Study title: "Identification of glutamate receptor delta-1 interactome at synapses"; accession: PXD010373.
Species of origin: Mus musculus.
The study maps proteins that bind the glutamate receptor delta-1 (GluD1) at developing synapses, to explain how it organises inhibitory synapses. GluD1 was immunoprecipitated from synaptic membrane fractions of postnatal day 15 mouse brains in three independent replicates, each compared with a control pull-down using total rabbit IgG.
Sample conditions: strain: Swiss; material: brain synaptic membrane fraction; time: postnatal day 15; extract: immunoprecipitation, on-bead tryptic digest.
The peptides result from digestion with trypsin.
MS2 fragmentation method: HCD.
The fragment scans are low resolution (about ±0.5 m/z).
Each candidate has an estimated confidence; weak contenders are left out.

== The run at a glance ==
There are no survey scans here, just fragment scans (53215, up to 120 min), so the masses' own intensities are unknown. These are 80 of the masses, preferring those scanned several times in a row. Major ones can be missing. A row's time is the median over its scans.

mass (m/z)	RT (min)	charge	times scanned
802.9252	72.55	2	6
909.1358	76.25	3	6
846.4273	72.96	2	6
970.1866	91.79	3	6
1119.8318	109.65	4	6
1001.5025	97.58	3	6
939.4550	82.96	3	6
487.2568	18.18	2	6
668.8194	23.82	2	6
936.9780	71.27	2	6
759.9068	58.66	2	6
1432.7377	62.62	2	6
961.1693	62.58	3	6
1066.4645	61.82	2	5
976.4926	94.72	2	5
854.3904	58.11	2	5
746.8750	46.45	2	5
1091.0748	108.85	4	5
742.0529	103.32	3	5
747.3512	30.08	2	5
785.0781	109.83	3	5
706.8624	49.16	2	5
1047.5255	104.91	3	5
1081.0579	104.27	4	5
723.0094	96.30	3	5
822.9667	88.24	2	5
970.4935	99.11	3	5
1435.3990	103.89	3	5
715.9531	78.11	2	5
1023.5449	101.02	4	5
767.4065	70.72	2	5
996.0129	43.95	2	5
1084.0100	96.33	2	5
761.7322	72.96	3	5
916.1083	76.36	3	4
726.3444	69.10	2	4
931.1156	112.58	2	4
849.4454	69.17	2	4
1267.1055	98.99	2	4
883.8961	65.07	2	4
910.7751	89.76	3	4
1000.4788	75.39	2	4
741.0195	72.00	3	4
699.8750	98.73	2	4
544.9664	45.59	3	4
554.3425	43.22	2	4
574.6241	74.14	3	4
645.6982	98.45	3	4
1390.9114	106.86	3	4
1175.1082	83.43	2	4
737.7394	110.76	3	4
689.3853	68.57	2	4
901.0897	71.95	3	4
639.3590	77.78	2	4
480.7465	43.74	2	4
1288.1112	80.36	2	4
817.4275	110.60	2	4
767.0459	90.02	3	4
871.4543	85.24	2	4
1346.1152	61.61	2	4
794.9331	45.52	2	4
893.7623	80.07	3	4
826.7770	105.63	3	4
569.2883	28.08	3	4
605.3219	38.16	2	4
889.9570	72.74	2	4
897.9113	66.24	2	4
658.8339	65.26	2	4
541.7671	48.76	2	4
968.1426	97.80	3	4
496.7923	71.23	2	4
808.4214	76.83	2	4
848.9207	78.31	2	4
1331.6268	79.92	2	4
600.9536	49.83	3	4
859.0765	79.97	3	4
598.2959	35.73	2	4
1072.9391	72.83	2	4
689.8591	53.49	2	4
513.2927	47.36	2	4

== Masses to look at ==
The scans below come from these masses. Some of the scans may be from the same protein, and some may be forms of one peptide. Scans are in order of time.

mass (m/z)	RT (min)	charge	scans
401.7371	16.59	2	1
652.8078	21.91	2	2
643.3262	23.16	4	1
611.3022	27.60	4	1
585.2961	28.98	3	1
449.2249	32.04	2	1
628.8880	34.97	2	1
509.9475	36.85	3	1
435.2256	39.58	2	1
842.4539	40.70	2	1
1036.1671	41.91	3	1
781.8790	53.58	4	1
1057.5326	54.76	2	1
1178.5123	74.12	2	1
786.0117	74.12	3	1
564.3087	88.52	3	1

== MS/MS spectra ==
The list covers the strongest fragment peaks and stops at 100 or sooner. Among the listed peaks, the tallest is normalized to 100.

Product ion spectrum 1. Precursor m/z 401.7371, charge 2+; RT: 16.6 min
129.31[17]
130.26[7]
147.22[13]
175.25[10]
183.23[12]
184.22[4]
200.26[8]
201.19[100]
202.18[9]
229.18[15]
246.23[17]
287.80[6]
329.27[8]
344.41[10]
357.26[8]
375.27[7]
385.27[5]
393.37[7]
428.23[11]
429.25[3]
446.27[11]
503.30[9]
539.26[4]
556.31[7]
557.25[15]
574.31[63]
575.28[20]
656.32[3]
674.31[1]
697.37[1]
Peptide call: DIAKEVK
Estimated probability: 0.80
Other contenders: VEKAEVK (prob. 0.10)
Peak assignments (best match): a2 = 201.19, y5 = 574.31, y5 isotope = 575.28, y2 = 246.23, b5 = 557.25, b2 or y2-NH3 = 229.18, y1 = 147.22, b4 = 428.23, y6++ = 344.41, y4 = 503.30, y3-H2O = 357.26, y3 = 375.27, y5-H2O = 556.31, y5++ = 287.80, b5-H2O = 539.26, b4 isotope = 429.25, b6 = 656.32

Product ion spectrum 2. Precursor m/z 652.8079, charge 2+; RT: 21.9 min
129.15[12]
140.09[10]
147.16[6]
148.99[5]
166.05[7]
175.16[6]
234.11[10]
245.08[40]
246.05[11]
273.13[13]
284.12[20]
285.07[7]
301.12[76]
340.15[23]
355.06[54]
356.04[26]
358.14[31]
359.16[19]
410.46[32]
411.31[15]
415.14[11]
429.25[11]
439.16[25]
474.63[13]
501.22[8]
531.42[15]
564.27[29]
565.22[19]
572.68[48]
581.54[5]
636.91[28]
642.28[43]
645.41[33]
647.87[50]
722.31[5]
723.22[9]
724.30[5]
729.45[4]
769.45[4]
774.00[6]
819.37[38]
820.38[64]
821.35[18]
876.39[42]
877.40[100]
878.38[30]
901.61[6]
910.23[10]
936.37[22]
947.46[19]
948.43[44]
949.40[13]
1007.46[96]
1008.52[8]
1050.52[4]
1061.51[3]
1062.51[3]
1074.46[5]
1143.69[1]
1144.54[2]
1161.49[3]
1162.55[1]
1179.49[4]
Peptide call: EDLAGPSAGSSSAR
Estimated probability: 0.99
Protein: Ras-specific guanine nucleotide-releasing factor RalGPS1 (Ralgps1, A2AR50)
Peak assignments: y10 = 876.39, b2 = 245.08, y9 = 819.37, y9++ = 410.46, b3 = 358.14, y6 = 564.27, y10++ = 439.16, b3-H2O = 340.15, y11 = 947.46, b4 = 429.25, y1 = 175.16, y8 = 722.31

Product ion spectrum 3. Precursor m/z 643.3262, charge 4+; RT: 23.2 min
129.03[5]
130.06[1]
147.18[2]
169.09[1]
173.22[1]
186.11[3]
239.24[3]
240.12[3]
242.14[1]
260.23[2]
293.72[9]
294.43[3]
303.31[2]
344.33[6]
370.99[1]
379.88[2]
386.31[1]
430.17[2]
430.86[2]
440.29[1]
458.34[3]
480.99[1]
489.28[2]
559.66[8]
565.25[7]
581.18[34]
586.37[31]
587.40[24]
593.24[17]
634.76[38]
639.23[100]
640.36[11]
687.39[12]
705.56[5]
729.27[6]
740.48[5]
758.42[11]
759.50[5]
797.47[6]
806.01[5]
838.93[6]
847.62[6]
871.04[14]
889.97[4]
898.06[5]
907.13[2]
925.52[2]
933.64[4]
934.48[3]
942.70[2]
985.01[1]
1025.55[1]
Peptide call: QKEAGLSQSHDDLSNTTATPSVRK
Estimated probability: 0.90
Protein: Phospholipid transfer protein C2CD2L (C2cd2l, Q80X80)
Peak assignments: precursor-H2O++++ = 639.23, y11++ = 581.18, y5 = 586.37, y6 = 687.39, y7 = 758.42, y5++ = 293.72, y21+++ = 729.27, y6++ = 344.33, b15++ = 806.01, y7 isotope = 759.50, b17-H2O++ = 898.06, b2-NH3 = 240.12, b2-H2O = 239.24, y2 = 303.31, y4 = 489.28

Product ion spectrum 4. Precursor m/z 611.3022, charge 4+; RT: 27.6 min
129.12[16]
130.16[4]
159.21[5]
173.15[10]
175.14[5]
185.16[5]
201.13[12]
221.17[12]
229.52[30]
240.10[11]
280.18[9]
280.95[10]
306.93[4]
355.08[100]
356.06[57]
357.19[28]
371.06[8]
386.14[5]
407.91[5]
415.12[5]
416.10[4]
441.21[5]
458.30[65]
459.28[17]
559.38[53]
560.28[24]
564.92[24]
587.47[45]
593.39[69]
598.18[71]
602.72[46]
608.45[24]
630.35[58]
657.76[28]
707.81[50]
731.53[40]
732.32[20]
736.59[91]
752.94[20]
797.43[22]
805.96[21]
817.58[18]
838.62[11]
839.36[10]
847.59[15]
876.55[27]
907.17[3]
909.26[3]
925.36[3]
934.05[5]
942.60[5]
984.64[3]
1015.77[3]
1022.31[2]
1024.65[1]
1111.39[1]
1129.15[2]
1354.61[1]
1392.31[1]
Compared with scan 3, the neutral mass is about 128.10 Da lighter. The peaks in common include that scan's b15++. Shifted by that mass, divided by the ion's charge: that scan's y2 to 175.14 (y1 here), y5 to 458.30 (y4 here), y6 to 559.38 (y5 here), y6++ to 280.18 (y5++ here), y7 to 630.35 (y6 here).
Peptide call: QKEAGLSQSHDDLSNTTATPSVR
Estimated probability: 0.90
Protein: Phospholipid transfer protein C2CD2L (C2cd2l, Q80X80)
Peak assignments: y4 = 458.30, y6 = 630.35, y5 = 559.38, y7 = 731.53, b4++ or y4++ = 229.52, y5 isotope = 560.28, y11-H2O++ = 564.92, b15++ = 805.96, y4 isotope = 459.28, b2++ = 129.12, b16-H2O++ = 847.59, b2-NH3 = 240.10, y5++ = 280.18, y4-NH3 = 441.21, b18++ = 942.60, y1 = 175.14, b3 = 386.14, b17++ = 907.17

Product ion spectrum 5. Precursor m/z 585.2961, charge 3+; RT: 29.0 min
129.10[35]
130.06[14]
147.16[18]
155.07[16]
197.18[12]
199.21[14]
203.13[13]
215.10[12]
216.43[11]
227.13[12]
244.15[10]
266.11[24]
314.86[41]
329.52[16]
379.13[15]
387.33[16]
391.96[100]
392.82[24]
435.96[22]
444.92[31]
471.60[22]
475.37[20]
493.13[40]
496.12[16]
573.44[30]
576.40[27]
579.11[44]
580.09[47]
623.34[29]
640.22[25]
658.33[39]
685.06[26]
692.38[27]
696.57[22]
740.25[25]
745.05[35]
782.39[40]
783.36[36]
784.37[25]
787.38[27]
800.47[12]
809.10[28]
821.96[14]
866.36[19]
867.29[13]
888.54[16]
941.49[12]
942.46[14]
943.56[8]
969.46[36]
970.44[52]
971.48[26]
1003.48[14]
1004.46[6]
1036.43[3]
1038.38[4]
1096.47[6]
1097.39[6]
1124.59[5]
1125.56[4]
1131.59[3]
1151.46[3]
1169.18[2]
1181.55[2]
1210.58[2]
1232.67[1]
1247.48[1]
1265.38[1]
Peptide call: HQLEDQDTEIERLK
Estimated probability: 0.99
Protein: Ras-specific guanine nucleotide-releasing factor 2 (Rasgrf2, P70392)
Peak assignments: precursor-H2O+++ = 579.11, y5 = 658.33, y1-H2O = 129.10, y12++ = 745.05, y7++ = 444.92, b5 = 623.34, y13++ = 809.10, y6 = 787.38, b2 = 266.11, b8-H2O++ = 475.37, b7 = 866.36, y1 = 147.16, y7 = 888.54, b3 = 379.13, y8 = 1003.48, b7 isotope = 867.29, y8 isotope = 1004.46, b9 = 1096.47, y9 = 1131.59

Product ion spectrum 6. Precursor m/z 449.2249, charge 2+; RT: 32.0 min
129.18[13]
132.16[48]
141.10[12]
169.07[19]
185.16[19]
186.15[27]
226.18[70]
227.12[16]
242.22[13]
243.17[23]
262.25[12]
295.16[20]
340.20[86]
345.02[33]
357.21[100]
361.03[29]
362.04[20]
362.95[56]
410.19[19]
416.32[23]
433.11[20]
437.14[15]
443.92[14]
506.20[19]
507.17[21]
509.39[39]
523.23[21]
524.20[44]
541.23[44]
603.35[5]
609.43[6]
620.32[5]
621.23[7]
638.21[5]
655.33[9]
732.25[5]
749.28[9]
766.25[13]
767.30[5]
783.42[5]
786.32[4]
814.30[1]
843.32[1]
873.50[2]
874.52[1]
Peptide call: ANGNPSPQL
Estimated probability: 0.99
Protein: Phospholipid transfer protein C2CD2L (C2cd2l, Q80X80)
Peak assignments: y3 or b4 = 357.21, b4-NH3 or y3-NH3 = 340.20, b3-NH3 = 226.18, y1 = 132.16, y5 or b6 = 541.23, b2 = 186.15, b3 = 243.17, b6-H2O = 523.23, b2-NH3 = 169.07, b5-NH3 = 437.14, b8 = 766.25, y2-H2O = 242.22, b8-NH3 = 749.28, y6 = 655.33, b7-NH3 = 621.23, b7-H2O = 620.32, b8 isotope = 767.30

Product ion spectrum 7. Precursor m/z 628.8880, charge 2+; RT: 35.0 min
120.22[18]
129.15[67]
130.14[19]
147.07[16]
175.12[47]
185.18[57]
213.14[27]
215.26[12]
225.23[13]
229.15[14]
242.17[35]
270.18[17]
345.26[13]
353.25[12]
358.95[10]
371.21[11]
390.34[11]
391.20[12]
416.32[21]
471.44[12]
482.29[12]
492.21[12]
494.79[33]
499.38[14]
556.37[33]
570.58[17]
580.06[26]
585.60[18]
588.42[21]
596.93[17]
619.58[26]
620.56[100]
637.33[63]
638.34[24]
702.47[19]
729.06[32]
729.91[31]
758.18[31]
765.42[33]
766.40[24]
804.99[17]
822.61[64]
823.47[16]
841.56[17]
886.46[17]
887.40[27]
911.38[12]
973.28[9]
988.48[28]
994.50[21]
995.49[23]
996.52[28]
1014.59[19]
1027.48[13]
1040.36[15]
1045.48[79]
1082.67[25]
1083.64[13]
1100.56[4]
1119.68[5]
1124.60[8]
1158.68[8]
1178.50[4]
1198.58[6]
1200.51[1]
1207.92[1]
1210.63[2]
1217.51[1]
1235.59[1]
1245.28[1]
Peptide call: LGVTKGLTQALR
Estimated probability: 0.98
Protein: RIKEN cDNA D430041D05 gene (D430041D05Rik, A0A2R8VKG2)
Peak assignments: y1 = 175.12, a3 = 242.17, y9++ = 494.79, b6 = 556.37, y7 = 758.18, b11 = 1082.67, y5 = 588.42, y8 = 886.46, b3 = 270.18, b5 = 499.38, b11 isotope = 1083.64, a5 = 471.44, b5-NH3 = 482.29, b4-H2O = 353.25, b4 = 371.21

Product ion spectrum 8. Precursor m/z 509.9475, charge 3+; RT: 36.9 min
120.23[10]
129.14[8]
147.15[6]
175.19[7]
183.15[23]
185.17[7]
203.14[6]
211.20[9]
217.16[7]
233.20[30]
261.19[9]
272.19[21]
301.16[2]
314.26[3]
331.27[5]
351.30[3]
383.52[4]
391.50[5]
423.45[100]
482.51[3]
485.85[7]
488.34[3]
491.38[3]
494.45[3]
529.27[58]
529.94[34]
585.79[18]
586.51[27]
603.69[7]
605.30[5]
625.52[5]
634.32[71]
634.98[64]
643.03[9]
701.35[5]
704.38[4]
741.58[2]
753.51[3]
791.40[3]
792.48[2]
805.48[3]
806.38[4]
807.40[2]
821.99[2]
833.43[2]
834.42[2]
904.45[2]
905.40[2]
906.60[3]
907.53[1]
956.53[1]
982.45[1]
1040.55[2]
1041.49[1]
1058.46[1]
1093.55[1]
Peptide call: FLPISSTPQPERR
Estimated probability: 0.95
Protein: Protein spire homolog 1 (Spire1, Q52KF3)
Peak assignments: y11+++ = 423.45, y11++ = 634.32, y9++ = 529.27, a2 = 233.20, y10++ = 585.79, Imm-F = 120.23, b2 = 261.19, y8++ = 485.85, y1 = 175.19, y2 = 331.27

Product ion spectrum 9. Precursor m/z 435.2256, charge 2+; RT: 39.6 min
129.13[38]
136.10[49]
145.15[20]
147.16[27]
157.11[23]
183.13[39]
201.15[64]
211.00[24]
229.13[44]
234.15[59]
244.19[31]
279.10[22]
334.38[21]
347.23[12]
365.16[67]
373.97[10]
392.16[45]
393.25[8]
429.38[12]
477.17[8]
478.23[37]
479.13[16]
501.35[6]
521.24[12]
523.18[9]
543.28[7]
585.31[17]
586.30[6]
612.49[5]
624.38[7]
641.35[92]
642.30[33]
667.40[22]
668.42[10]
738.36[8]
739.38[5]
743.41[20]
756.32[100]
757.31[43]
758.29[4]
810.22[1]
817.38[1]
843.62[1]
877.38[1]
Peptide call: LDYLMSK
Estimated probability: 0.99
Protein: Ras-specific guanine nucleotide-releasing factor RalGPS1 (Ralgps1, A2AR50)
Peak assignments: y6 = 756.32, y5 = 641.35, y3 = 365.16, a2 = 201.15, y2 = 234.15, Imm-Y = 136.10, b3 = 392.16, b2 = 229.13, y6 isotope = 757.31, y1-H2O = 129.13, y4 = 478.23, y5 isotope = 642.30, y1 = 147.16, b2-H2O = 211.00, y4 isotope = 479.13, y3-H2O = 347.23, y6-H2O = 738.36, b3 isotope = 393.25, y5-NH3 = 624.38

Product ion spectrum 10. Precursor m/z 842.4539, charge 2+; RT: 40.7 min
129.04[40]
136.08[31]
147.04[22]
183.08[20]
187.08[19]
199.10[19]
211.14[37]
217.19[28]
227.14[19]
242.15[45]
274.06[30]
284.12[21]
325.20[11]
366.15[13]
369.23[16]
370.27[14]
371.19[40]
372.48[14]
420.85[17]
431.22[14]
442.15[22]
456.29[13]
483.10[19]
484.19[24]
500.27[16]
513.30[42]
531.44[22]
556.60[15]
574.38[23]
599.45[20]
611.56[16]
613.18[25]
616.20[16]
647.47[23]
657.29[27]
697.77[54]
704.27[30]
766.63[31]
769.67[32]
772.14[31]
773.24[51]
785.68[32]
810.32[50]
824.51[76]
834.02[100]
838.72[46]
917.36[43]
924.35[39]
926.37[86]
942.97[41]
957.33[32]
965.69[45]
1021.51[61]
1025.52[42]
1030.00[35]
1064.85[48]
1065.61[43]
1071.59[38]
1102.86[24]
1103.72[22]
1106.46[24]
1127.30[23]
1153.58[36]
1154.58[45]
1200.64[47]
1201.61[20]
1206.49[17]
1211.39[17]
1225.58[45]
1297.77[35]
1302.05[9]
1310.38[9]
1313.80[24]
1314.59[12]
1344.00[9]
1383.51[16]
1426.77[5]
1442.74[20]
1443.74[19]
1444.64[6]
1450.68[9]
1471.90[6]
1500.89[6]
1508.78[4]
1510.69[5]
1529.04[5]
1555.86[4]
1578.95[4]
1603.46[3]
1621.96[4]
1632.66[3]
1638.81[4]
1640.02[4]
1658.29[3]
Peptide call: LQEIENAINENRIK
Estimated probability: 0.99
Protein: FERM domain-containing protein 4A (Frmd4a, Q8BIE6)
Peak assignments: y10 = 1200.64, b10 = 1154.58, b2 = 242.15, b9 = 1025.52, b3 = 371.19, y1-H2O = 129.04, y9 = 1071.59, y11++ = 657.29, b5 = 613.18, b4 = 484.19, y11 = 1313.80, y1 = 147.04, y10 isotope = 1201.61, y12 = 1442.74, y12 isotope = 1443.74, a4 = 456.29

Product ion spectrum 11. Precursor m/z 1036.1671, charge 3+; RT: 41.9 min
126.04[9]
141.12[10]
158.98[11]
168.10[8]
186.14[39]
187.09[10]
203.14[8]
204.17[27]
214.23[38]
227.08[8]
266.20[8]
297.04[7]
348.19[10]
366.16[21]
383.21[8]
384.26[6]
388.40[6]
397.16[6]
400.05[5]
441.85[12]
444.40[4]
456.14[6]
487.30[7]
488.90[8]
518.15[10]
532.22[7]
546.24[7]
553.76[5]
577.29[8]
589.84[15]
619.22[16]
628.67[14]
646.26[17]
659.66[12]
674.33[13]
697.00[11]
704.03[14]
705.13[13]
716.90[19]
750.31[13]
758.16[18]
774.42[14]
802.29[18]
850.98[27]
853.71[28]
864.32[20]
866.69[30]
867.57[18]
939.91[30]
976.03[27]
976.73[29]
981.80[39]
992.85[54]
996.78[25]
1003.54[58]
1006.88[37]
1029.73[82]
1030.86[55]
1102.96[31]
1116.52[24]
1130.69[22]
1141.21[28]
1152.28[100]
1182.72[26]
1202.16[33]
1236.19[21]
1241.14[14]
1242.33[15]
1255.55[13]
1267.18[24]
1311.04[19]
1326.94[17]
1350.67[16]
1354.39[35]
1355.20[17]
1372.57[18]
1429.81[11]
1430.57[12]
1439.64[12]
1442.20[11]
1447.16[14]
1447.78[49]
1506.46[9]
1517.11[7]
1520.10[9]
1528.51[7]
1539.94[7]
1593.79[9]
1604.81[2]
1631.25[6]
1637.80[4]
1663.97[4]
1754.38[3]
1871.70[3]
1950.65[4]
Peptide call: NVGESSMVNGGLTSQTKENGLSAAQQGSAQR
Estimated probability: 0.90
Protein: Protein spire homolog 1 (Spire1, Q52KF3)
Peak assignments: y23++ = 1152.28, y10 = 1003.54, a2 = 186.14, y19++ = 981.80, b2 = 214.23, y27++ = 1354.39, y11 = 1116.52, y25++ = 1267.18, y26++ = 1311.04, y6 = 646.26, y29++ = 1447.16, y7 = 774.42, y5 = 518.15, b4-NH3 = 383.21, b5 = 487.30, a6 = 546.24, b4 = 400.05, y4-NH3 = 444.40

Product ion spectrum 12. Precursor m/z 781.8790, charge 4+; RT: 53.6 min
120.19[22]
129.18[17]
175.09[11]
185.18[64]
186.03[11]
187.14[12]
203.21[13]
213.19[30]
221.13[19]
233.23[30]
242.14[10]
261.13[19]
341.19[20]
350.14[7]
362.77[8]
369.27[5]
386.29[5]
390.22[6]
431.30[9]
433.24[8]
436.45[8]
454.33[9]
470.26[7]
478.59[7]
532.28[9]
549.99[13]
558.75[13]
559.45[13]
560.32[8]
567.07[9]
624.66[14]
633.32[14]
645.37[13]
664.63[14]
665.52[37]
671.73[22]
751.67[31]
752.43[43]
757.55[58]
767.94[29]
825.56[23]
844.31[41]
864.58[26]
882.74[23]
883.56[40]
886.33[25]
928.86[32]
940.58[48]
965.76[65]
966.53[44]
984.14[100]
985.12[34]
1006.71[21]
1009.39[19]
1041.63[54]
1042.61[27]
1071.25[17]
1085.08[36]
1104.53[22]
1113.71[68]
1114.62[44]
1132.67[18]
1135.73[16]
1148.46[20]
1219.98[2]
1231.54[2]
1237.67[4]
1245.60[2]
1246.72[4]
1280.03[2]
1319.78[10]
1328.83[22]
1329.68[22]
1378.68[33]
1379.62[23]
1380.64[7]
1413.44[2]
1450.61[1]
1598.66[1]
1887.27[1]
Peptide call: VLQKPSVFGSDSDDDETSVSESLQREAAK
Estimated probability: 0.99
Protein: Nuclear speckle splicing regulatory protein 1 (Nsrp1, Q5NCR9)
Peak assignments: y18++ = 984.14, y21++ = 1113.71, a2 = 185.18, y19++ = 1041.63, y17++ = 940.58, b7 = 752.43, y20++ = 1085.08, y26+++ = 928.86, b2 = 213.19, y14++ = 767.94, y25+++ = 886.33, y15++ = 825.56, y21-H2O++ = 1104.53, Imm-F = 120.19, y25++ = 1328.83, b3 = 341.19, y28+++ = 1009.39, y1-H2O = 129.18, y25-H2O++ = 1319.78, b9++ = 478.59, b12 = 1245.60, y24++ = 1280.03

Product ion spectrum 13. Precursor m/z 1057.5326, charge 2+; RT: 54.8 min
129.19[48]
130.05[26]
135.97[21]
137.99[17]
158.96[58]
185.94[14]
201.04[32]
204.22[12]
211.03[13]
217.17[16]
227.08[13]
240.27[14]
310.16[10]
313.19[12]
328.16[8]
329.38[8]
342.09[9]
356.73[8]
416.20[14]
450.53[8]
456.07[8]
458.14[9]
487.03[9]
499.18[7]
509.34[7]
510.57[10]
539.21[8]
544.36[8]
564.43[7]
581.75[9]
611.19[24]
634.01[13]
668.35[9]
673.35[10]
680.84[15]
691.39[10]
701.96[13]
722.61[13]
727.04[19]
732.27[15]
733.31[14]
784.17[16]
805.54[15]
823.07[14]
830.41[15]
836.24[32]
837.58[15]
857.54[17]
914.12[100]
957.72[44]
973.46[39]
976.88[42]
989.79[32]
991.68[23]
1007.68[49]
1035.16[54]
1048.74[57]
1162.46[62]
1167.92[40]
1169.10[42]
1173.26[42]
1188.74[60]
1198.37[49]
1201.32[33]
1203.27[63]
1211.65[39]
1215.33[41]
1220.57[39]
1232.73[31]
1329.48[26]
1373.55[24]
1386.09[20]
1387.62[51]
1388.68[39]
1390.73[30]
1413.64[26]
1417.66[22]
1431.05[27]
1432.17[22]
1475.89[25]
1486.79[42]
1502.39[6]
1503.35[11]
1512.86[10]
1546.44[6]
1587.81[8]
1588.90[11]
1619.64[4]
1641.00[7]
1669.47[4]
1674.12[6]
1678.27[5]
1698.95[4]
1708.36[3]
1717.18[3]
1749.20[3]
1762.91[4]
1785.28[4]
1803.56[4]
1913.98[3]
Peptide call: SLSPAATVTAELHYEQGSPR
Estimated probability: 0.99
Protein: Phospholipid transfer protein C2CD2L (C2cd2l, Q80X80)
Peak assignments: y17++ = 914.12, precursor-H2O++ = 1048.74, y12 = 1387.62, y18++ = 957.72, y13 = 1486.79, y10 = 1215.33, y8 = 973.46, y12 isotope = 1388.68, y7 = 836.24, b2 = 201.04, a14 = 1413.64, Imm-Y = 135.97, y4 = 416.20, y6 = 673.35, y3-NH3 = 342.09, y5 = 544.36, y14 = 1587.81, b5 = 456.07, b6-H2O = 509.34, a6 = 499.18, y15-H2O = 1641.00, b16 = 1698.95, y18 = 1913.98

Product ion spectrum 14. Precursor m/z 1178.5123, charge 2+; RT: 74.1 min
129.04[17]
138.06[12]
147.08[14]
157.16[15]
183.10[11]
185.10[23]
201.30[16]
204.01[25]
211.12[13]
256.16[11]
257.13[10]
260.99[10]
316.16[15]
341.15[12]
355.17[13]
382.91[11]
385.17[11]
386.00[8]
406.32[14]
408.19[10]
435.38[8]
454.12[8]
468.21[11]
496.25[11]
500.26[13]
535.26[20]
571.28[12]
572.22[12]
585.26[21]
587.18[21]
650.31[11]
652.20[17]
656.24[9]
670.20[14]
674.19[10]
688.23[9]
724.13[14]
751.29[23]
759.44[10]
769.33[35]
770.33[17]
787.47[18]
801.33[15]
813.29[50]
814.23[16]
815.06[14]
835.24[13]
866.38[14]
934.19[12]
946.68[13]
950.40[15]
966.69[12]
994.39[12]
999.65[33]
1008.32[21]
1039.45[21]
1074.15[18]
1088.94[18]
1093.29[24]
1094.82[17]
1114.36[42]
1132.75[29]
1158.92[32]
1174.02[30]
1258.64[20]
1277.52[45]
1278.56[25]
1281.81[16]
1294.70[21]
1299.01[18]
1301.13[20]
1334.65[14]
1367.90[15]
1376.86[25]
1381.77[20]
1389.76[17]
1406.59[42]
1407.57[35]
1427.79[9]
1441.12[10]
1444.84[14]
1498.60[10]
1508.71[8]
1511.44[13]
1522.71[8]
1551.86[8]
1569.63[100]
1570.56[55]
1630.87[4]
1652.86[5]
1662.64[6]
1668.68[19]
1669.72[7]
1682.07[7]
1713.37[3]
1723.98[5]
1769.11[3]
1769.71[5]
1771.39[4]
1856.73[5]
Peptide call: ALAEDSTVYEYDSVYDEMQK
Estimated probability: 0.99
Protein: Nuclear speckle splicing regulatory protein 1 (Nsrp1, Q5NCR9)
Peak assignments: y12 = 1569.63, y12 isotope = 1570.56, y6 = 813.29, y10 = 1277.52, y9 = 1114.36, y11 = 1406.59, b8-H2O = 769.33, y11 isotope = 1407.57, y8 = 999.65, y10 isotope = 1278.56, b2 = 185.10, b6 = 587.18, y4 = 535.26, y13 = 1668.68, b8 = 787.47, b8-H2O isotope = 770.33, y1-H2O = 129.04, y6 isotope = 814.23, a2 = 157.16, b9 = 950.40, b7-H2O = 670.20, y1 = 147.08, y3 = 406.32, b5 = 500.26, b3 = 256.16, y5 = 650.31, b4 = 385.17, a8 = 759.44, b7 = 688.23, y13 isotope = 1669.72, y15 = 1856.73, y14 = 1769.71

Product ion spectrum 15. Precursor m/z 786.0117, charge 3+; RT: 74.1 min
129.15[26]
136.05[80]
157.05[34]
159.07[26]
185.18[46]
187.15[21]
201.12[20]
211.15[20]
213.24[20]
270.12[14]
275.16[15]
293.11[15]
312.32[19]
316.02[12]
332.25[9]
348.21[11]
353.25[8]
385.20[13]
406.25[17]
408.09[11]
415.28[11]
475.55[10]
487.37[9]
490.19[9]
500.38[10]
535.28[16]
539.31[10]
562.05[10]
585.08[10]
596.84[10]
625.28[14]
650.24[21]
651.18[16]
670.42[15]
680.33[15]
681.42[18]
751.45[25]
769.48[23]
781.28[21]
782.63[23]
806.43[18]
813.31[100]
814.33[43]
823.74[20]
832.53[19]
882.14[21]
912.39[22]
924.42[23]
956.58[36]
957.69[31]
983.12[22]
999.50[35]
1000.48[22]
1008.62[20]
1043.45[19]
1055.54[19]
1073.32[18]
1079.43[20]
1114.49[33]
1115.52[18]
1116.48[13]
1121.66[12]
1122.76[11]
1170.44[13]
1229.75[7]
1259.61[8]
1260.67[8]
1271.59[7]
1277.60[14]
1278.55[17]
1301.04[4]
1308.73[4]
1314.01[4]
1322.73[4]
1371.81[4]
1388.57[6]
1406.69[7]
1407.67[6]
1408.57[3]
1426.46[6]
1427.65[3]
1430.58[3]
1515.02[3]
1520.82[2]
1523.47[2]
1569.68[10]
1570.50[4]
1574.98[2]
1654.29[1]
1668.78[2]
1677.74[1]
The same neutral mass as scan 14, in a different charge state and at about the same time. Recurring here: that scan's y5, y6, y8, y9, y10, y11, y12 and y13.
Peptide call: ALAEDSTVYEYDSVYDEMQK
Estimated probability: 0.99
Protein: Nuclear speckle splicing regulatory protein 1 (Nsrp1, Q5NCR9)
Peak assignments: y6 = 813.31, Imm-Y = 136.05, b2 = 185.18, y6 isotope = 814.33, y8 = 999.50, a2 = 157.05, y9 = 1114.49, y8 isotope = 1000.48, y7 = 912.39, y5 = 650.24, b10 = 1079.43, y9 isotope = 1115.52, y3 = 406.25, y4 = 535.28, b12-H2O++ or b7-H2O = 670.42, y2 = 275.16, y10 = 1277.60, b4 = 385.20, y12 = 1569.68, y8++ or b5 = 500.38, y10-H2O = 1259.61, y10-H2O isotope = 1260.67, y11 = 1406.69, y11 isotope = 1407.67, y11-H2O = 1388.57, y12 isotope = 1570.50, y13 = 1668.78

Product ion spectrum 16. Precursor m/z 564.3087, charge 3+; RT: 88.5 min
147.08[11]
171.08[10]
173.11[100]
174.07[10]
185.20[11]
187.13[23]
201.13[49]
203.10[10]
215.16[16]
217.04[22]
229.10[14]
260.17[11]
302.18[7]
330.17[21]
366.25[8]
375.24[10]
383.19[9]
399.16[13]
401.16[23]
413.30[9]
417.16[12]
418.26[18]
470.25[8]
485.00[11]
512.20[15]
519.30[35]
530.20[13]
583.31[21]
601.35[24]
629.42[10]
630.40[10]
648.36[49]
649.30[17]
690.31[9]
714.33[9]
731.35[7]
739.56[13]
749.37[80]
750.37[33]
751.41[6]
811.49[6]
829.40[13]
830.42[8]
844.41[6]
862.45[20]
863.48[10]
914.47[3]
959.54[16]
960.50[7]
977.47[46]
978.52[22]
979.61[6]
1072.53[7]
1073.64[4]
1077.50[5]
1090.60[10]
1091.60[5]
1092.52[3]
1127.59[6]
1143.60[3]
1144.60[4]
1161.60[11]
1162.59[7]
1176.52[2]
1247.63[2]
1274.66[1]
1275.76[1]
Peptide call: SLSEIAIDLTETGTLK
Estimated probability: 0.99
Protein: FERM domain-containing protein 4A (Frmd4a, Q8BIE6)
Peak assignments: a2 = 173.11, y7 = 749.37, b2 = 201.13, y6 = 648.36, y9 = 977.47, y5 = 519.30, y7 isotope = 750.37, b6 = 601.35, y4-NH3 = 401.16, y9 isotope = 978.52, b6-H2O = 583.31, y8 = 862.45, y4 = 418.26, y6 isotope = 649.30, b5-H2O = 512.20, b8 = 829.40, b5 = 530.20, b4-H2O = 399.16, b4 = 417.16, y11 = 1161.60, y1 = 147.08, y2 or a3 = 260.17, y6-H2O = 630.40, y8 isotope = 863.48, y10 = 1090.60, y7++ = 375.24, b7 = 714.33, b8 isotope = 830.42, y10-H2O = 1072.53, y11 isotope = 1162.59, y7-H2O = 731.35, y8-H2O = 844.41, b8-H2O = 811.49, y10 isotope = 1091.60, y10-H2O isotope = 1073.64, y11-H2O = 1143.60, y12 = 1274.66, y12 isotope = 1275.76

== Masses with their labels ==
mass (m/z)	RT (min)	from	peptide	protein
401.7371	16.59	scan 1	DIAKEVK (uncertain)	-
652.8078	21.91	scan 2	EDLAGPSAGSSSAR	Ralgps1
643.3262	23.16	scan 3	QKEAGLSQSHDDLSNTTATPSVRK	C2cd2l
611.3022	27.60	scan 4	QKEAGLSQSHDDLSNTTATPSVR	C2cd2l
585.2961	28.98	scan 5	HQLEDQDTEIERLK	Rasgrf2
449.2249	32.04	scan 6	ANGNPSPQL	C2cd2l
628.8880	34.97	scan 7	LGVTKGLTQALR	RIKEN cDNA D430041D05 gene (A0A2R8VKG2)
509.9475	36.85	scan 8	FLPISSTPQPERR	Spire1
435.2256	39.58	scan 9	LDYLMSK	Ralgps1
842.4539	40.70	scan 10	LQEIENAINENRIK	Frmd4a
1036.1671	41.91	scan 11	NVGESSMVNGGLTSQTKENGLSAAQQGSAQR	Spire1
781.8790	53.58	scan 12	VLQKPSVFGSDSDDDETSVSESLQREAAK	Nsrp1
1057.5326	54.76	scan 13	SLSPAATVTAELHYEQGSPR	C2cd2l
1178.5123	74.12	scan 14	ALAEDSTVYEYDSVYDEMQK	Nsrp1
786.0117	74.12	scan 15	ALAEDSTVYEYDSVYDEMQK	Nsrp1
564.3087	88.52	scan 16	SLSEIAIDLTETGTLK	Frmd4a

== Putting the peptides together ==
- Scans 2 and 9: 2 peptides of Ras-specific guanine nucleotide-releasing factor RalGPS1 (Ralgps1, A2AR50). These scans cover residues 174-180 and 300-313 of its 585 residues.
- Scans 3, 4, 6 and 13: 4 peptides of Phospholipid transfer protein C2CD2L (C2cd2l, Q80X80). These scans cover residues 394-413, 654-677 and 698-706 of its 706 residues.
- Scans 8 and 11: 2 peptides of Protein spire homolog 1 (Spire1, Q52KF3). These scans cover residues 261-291 and 345-357 of its 598 residues.
- Scans 10 and 16: 2 peptides of FERM domain-containing protein 4A (Frmd4a, Q8BIE6). These scans cover residues 318-333 and 492-505 of its 1020 residues.
- Scans 12, 14 and 15: 2 peptides of Nuclear speckle splicing regulatory protein 1 (Nsrp1, Q5NCR9). These scans cover residues 22-50 and 64-83 of its 542 residues.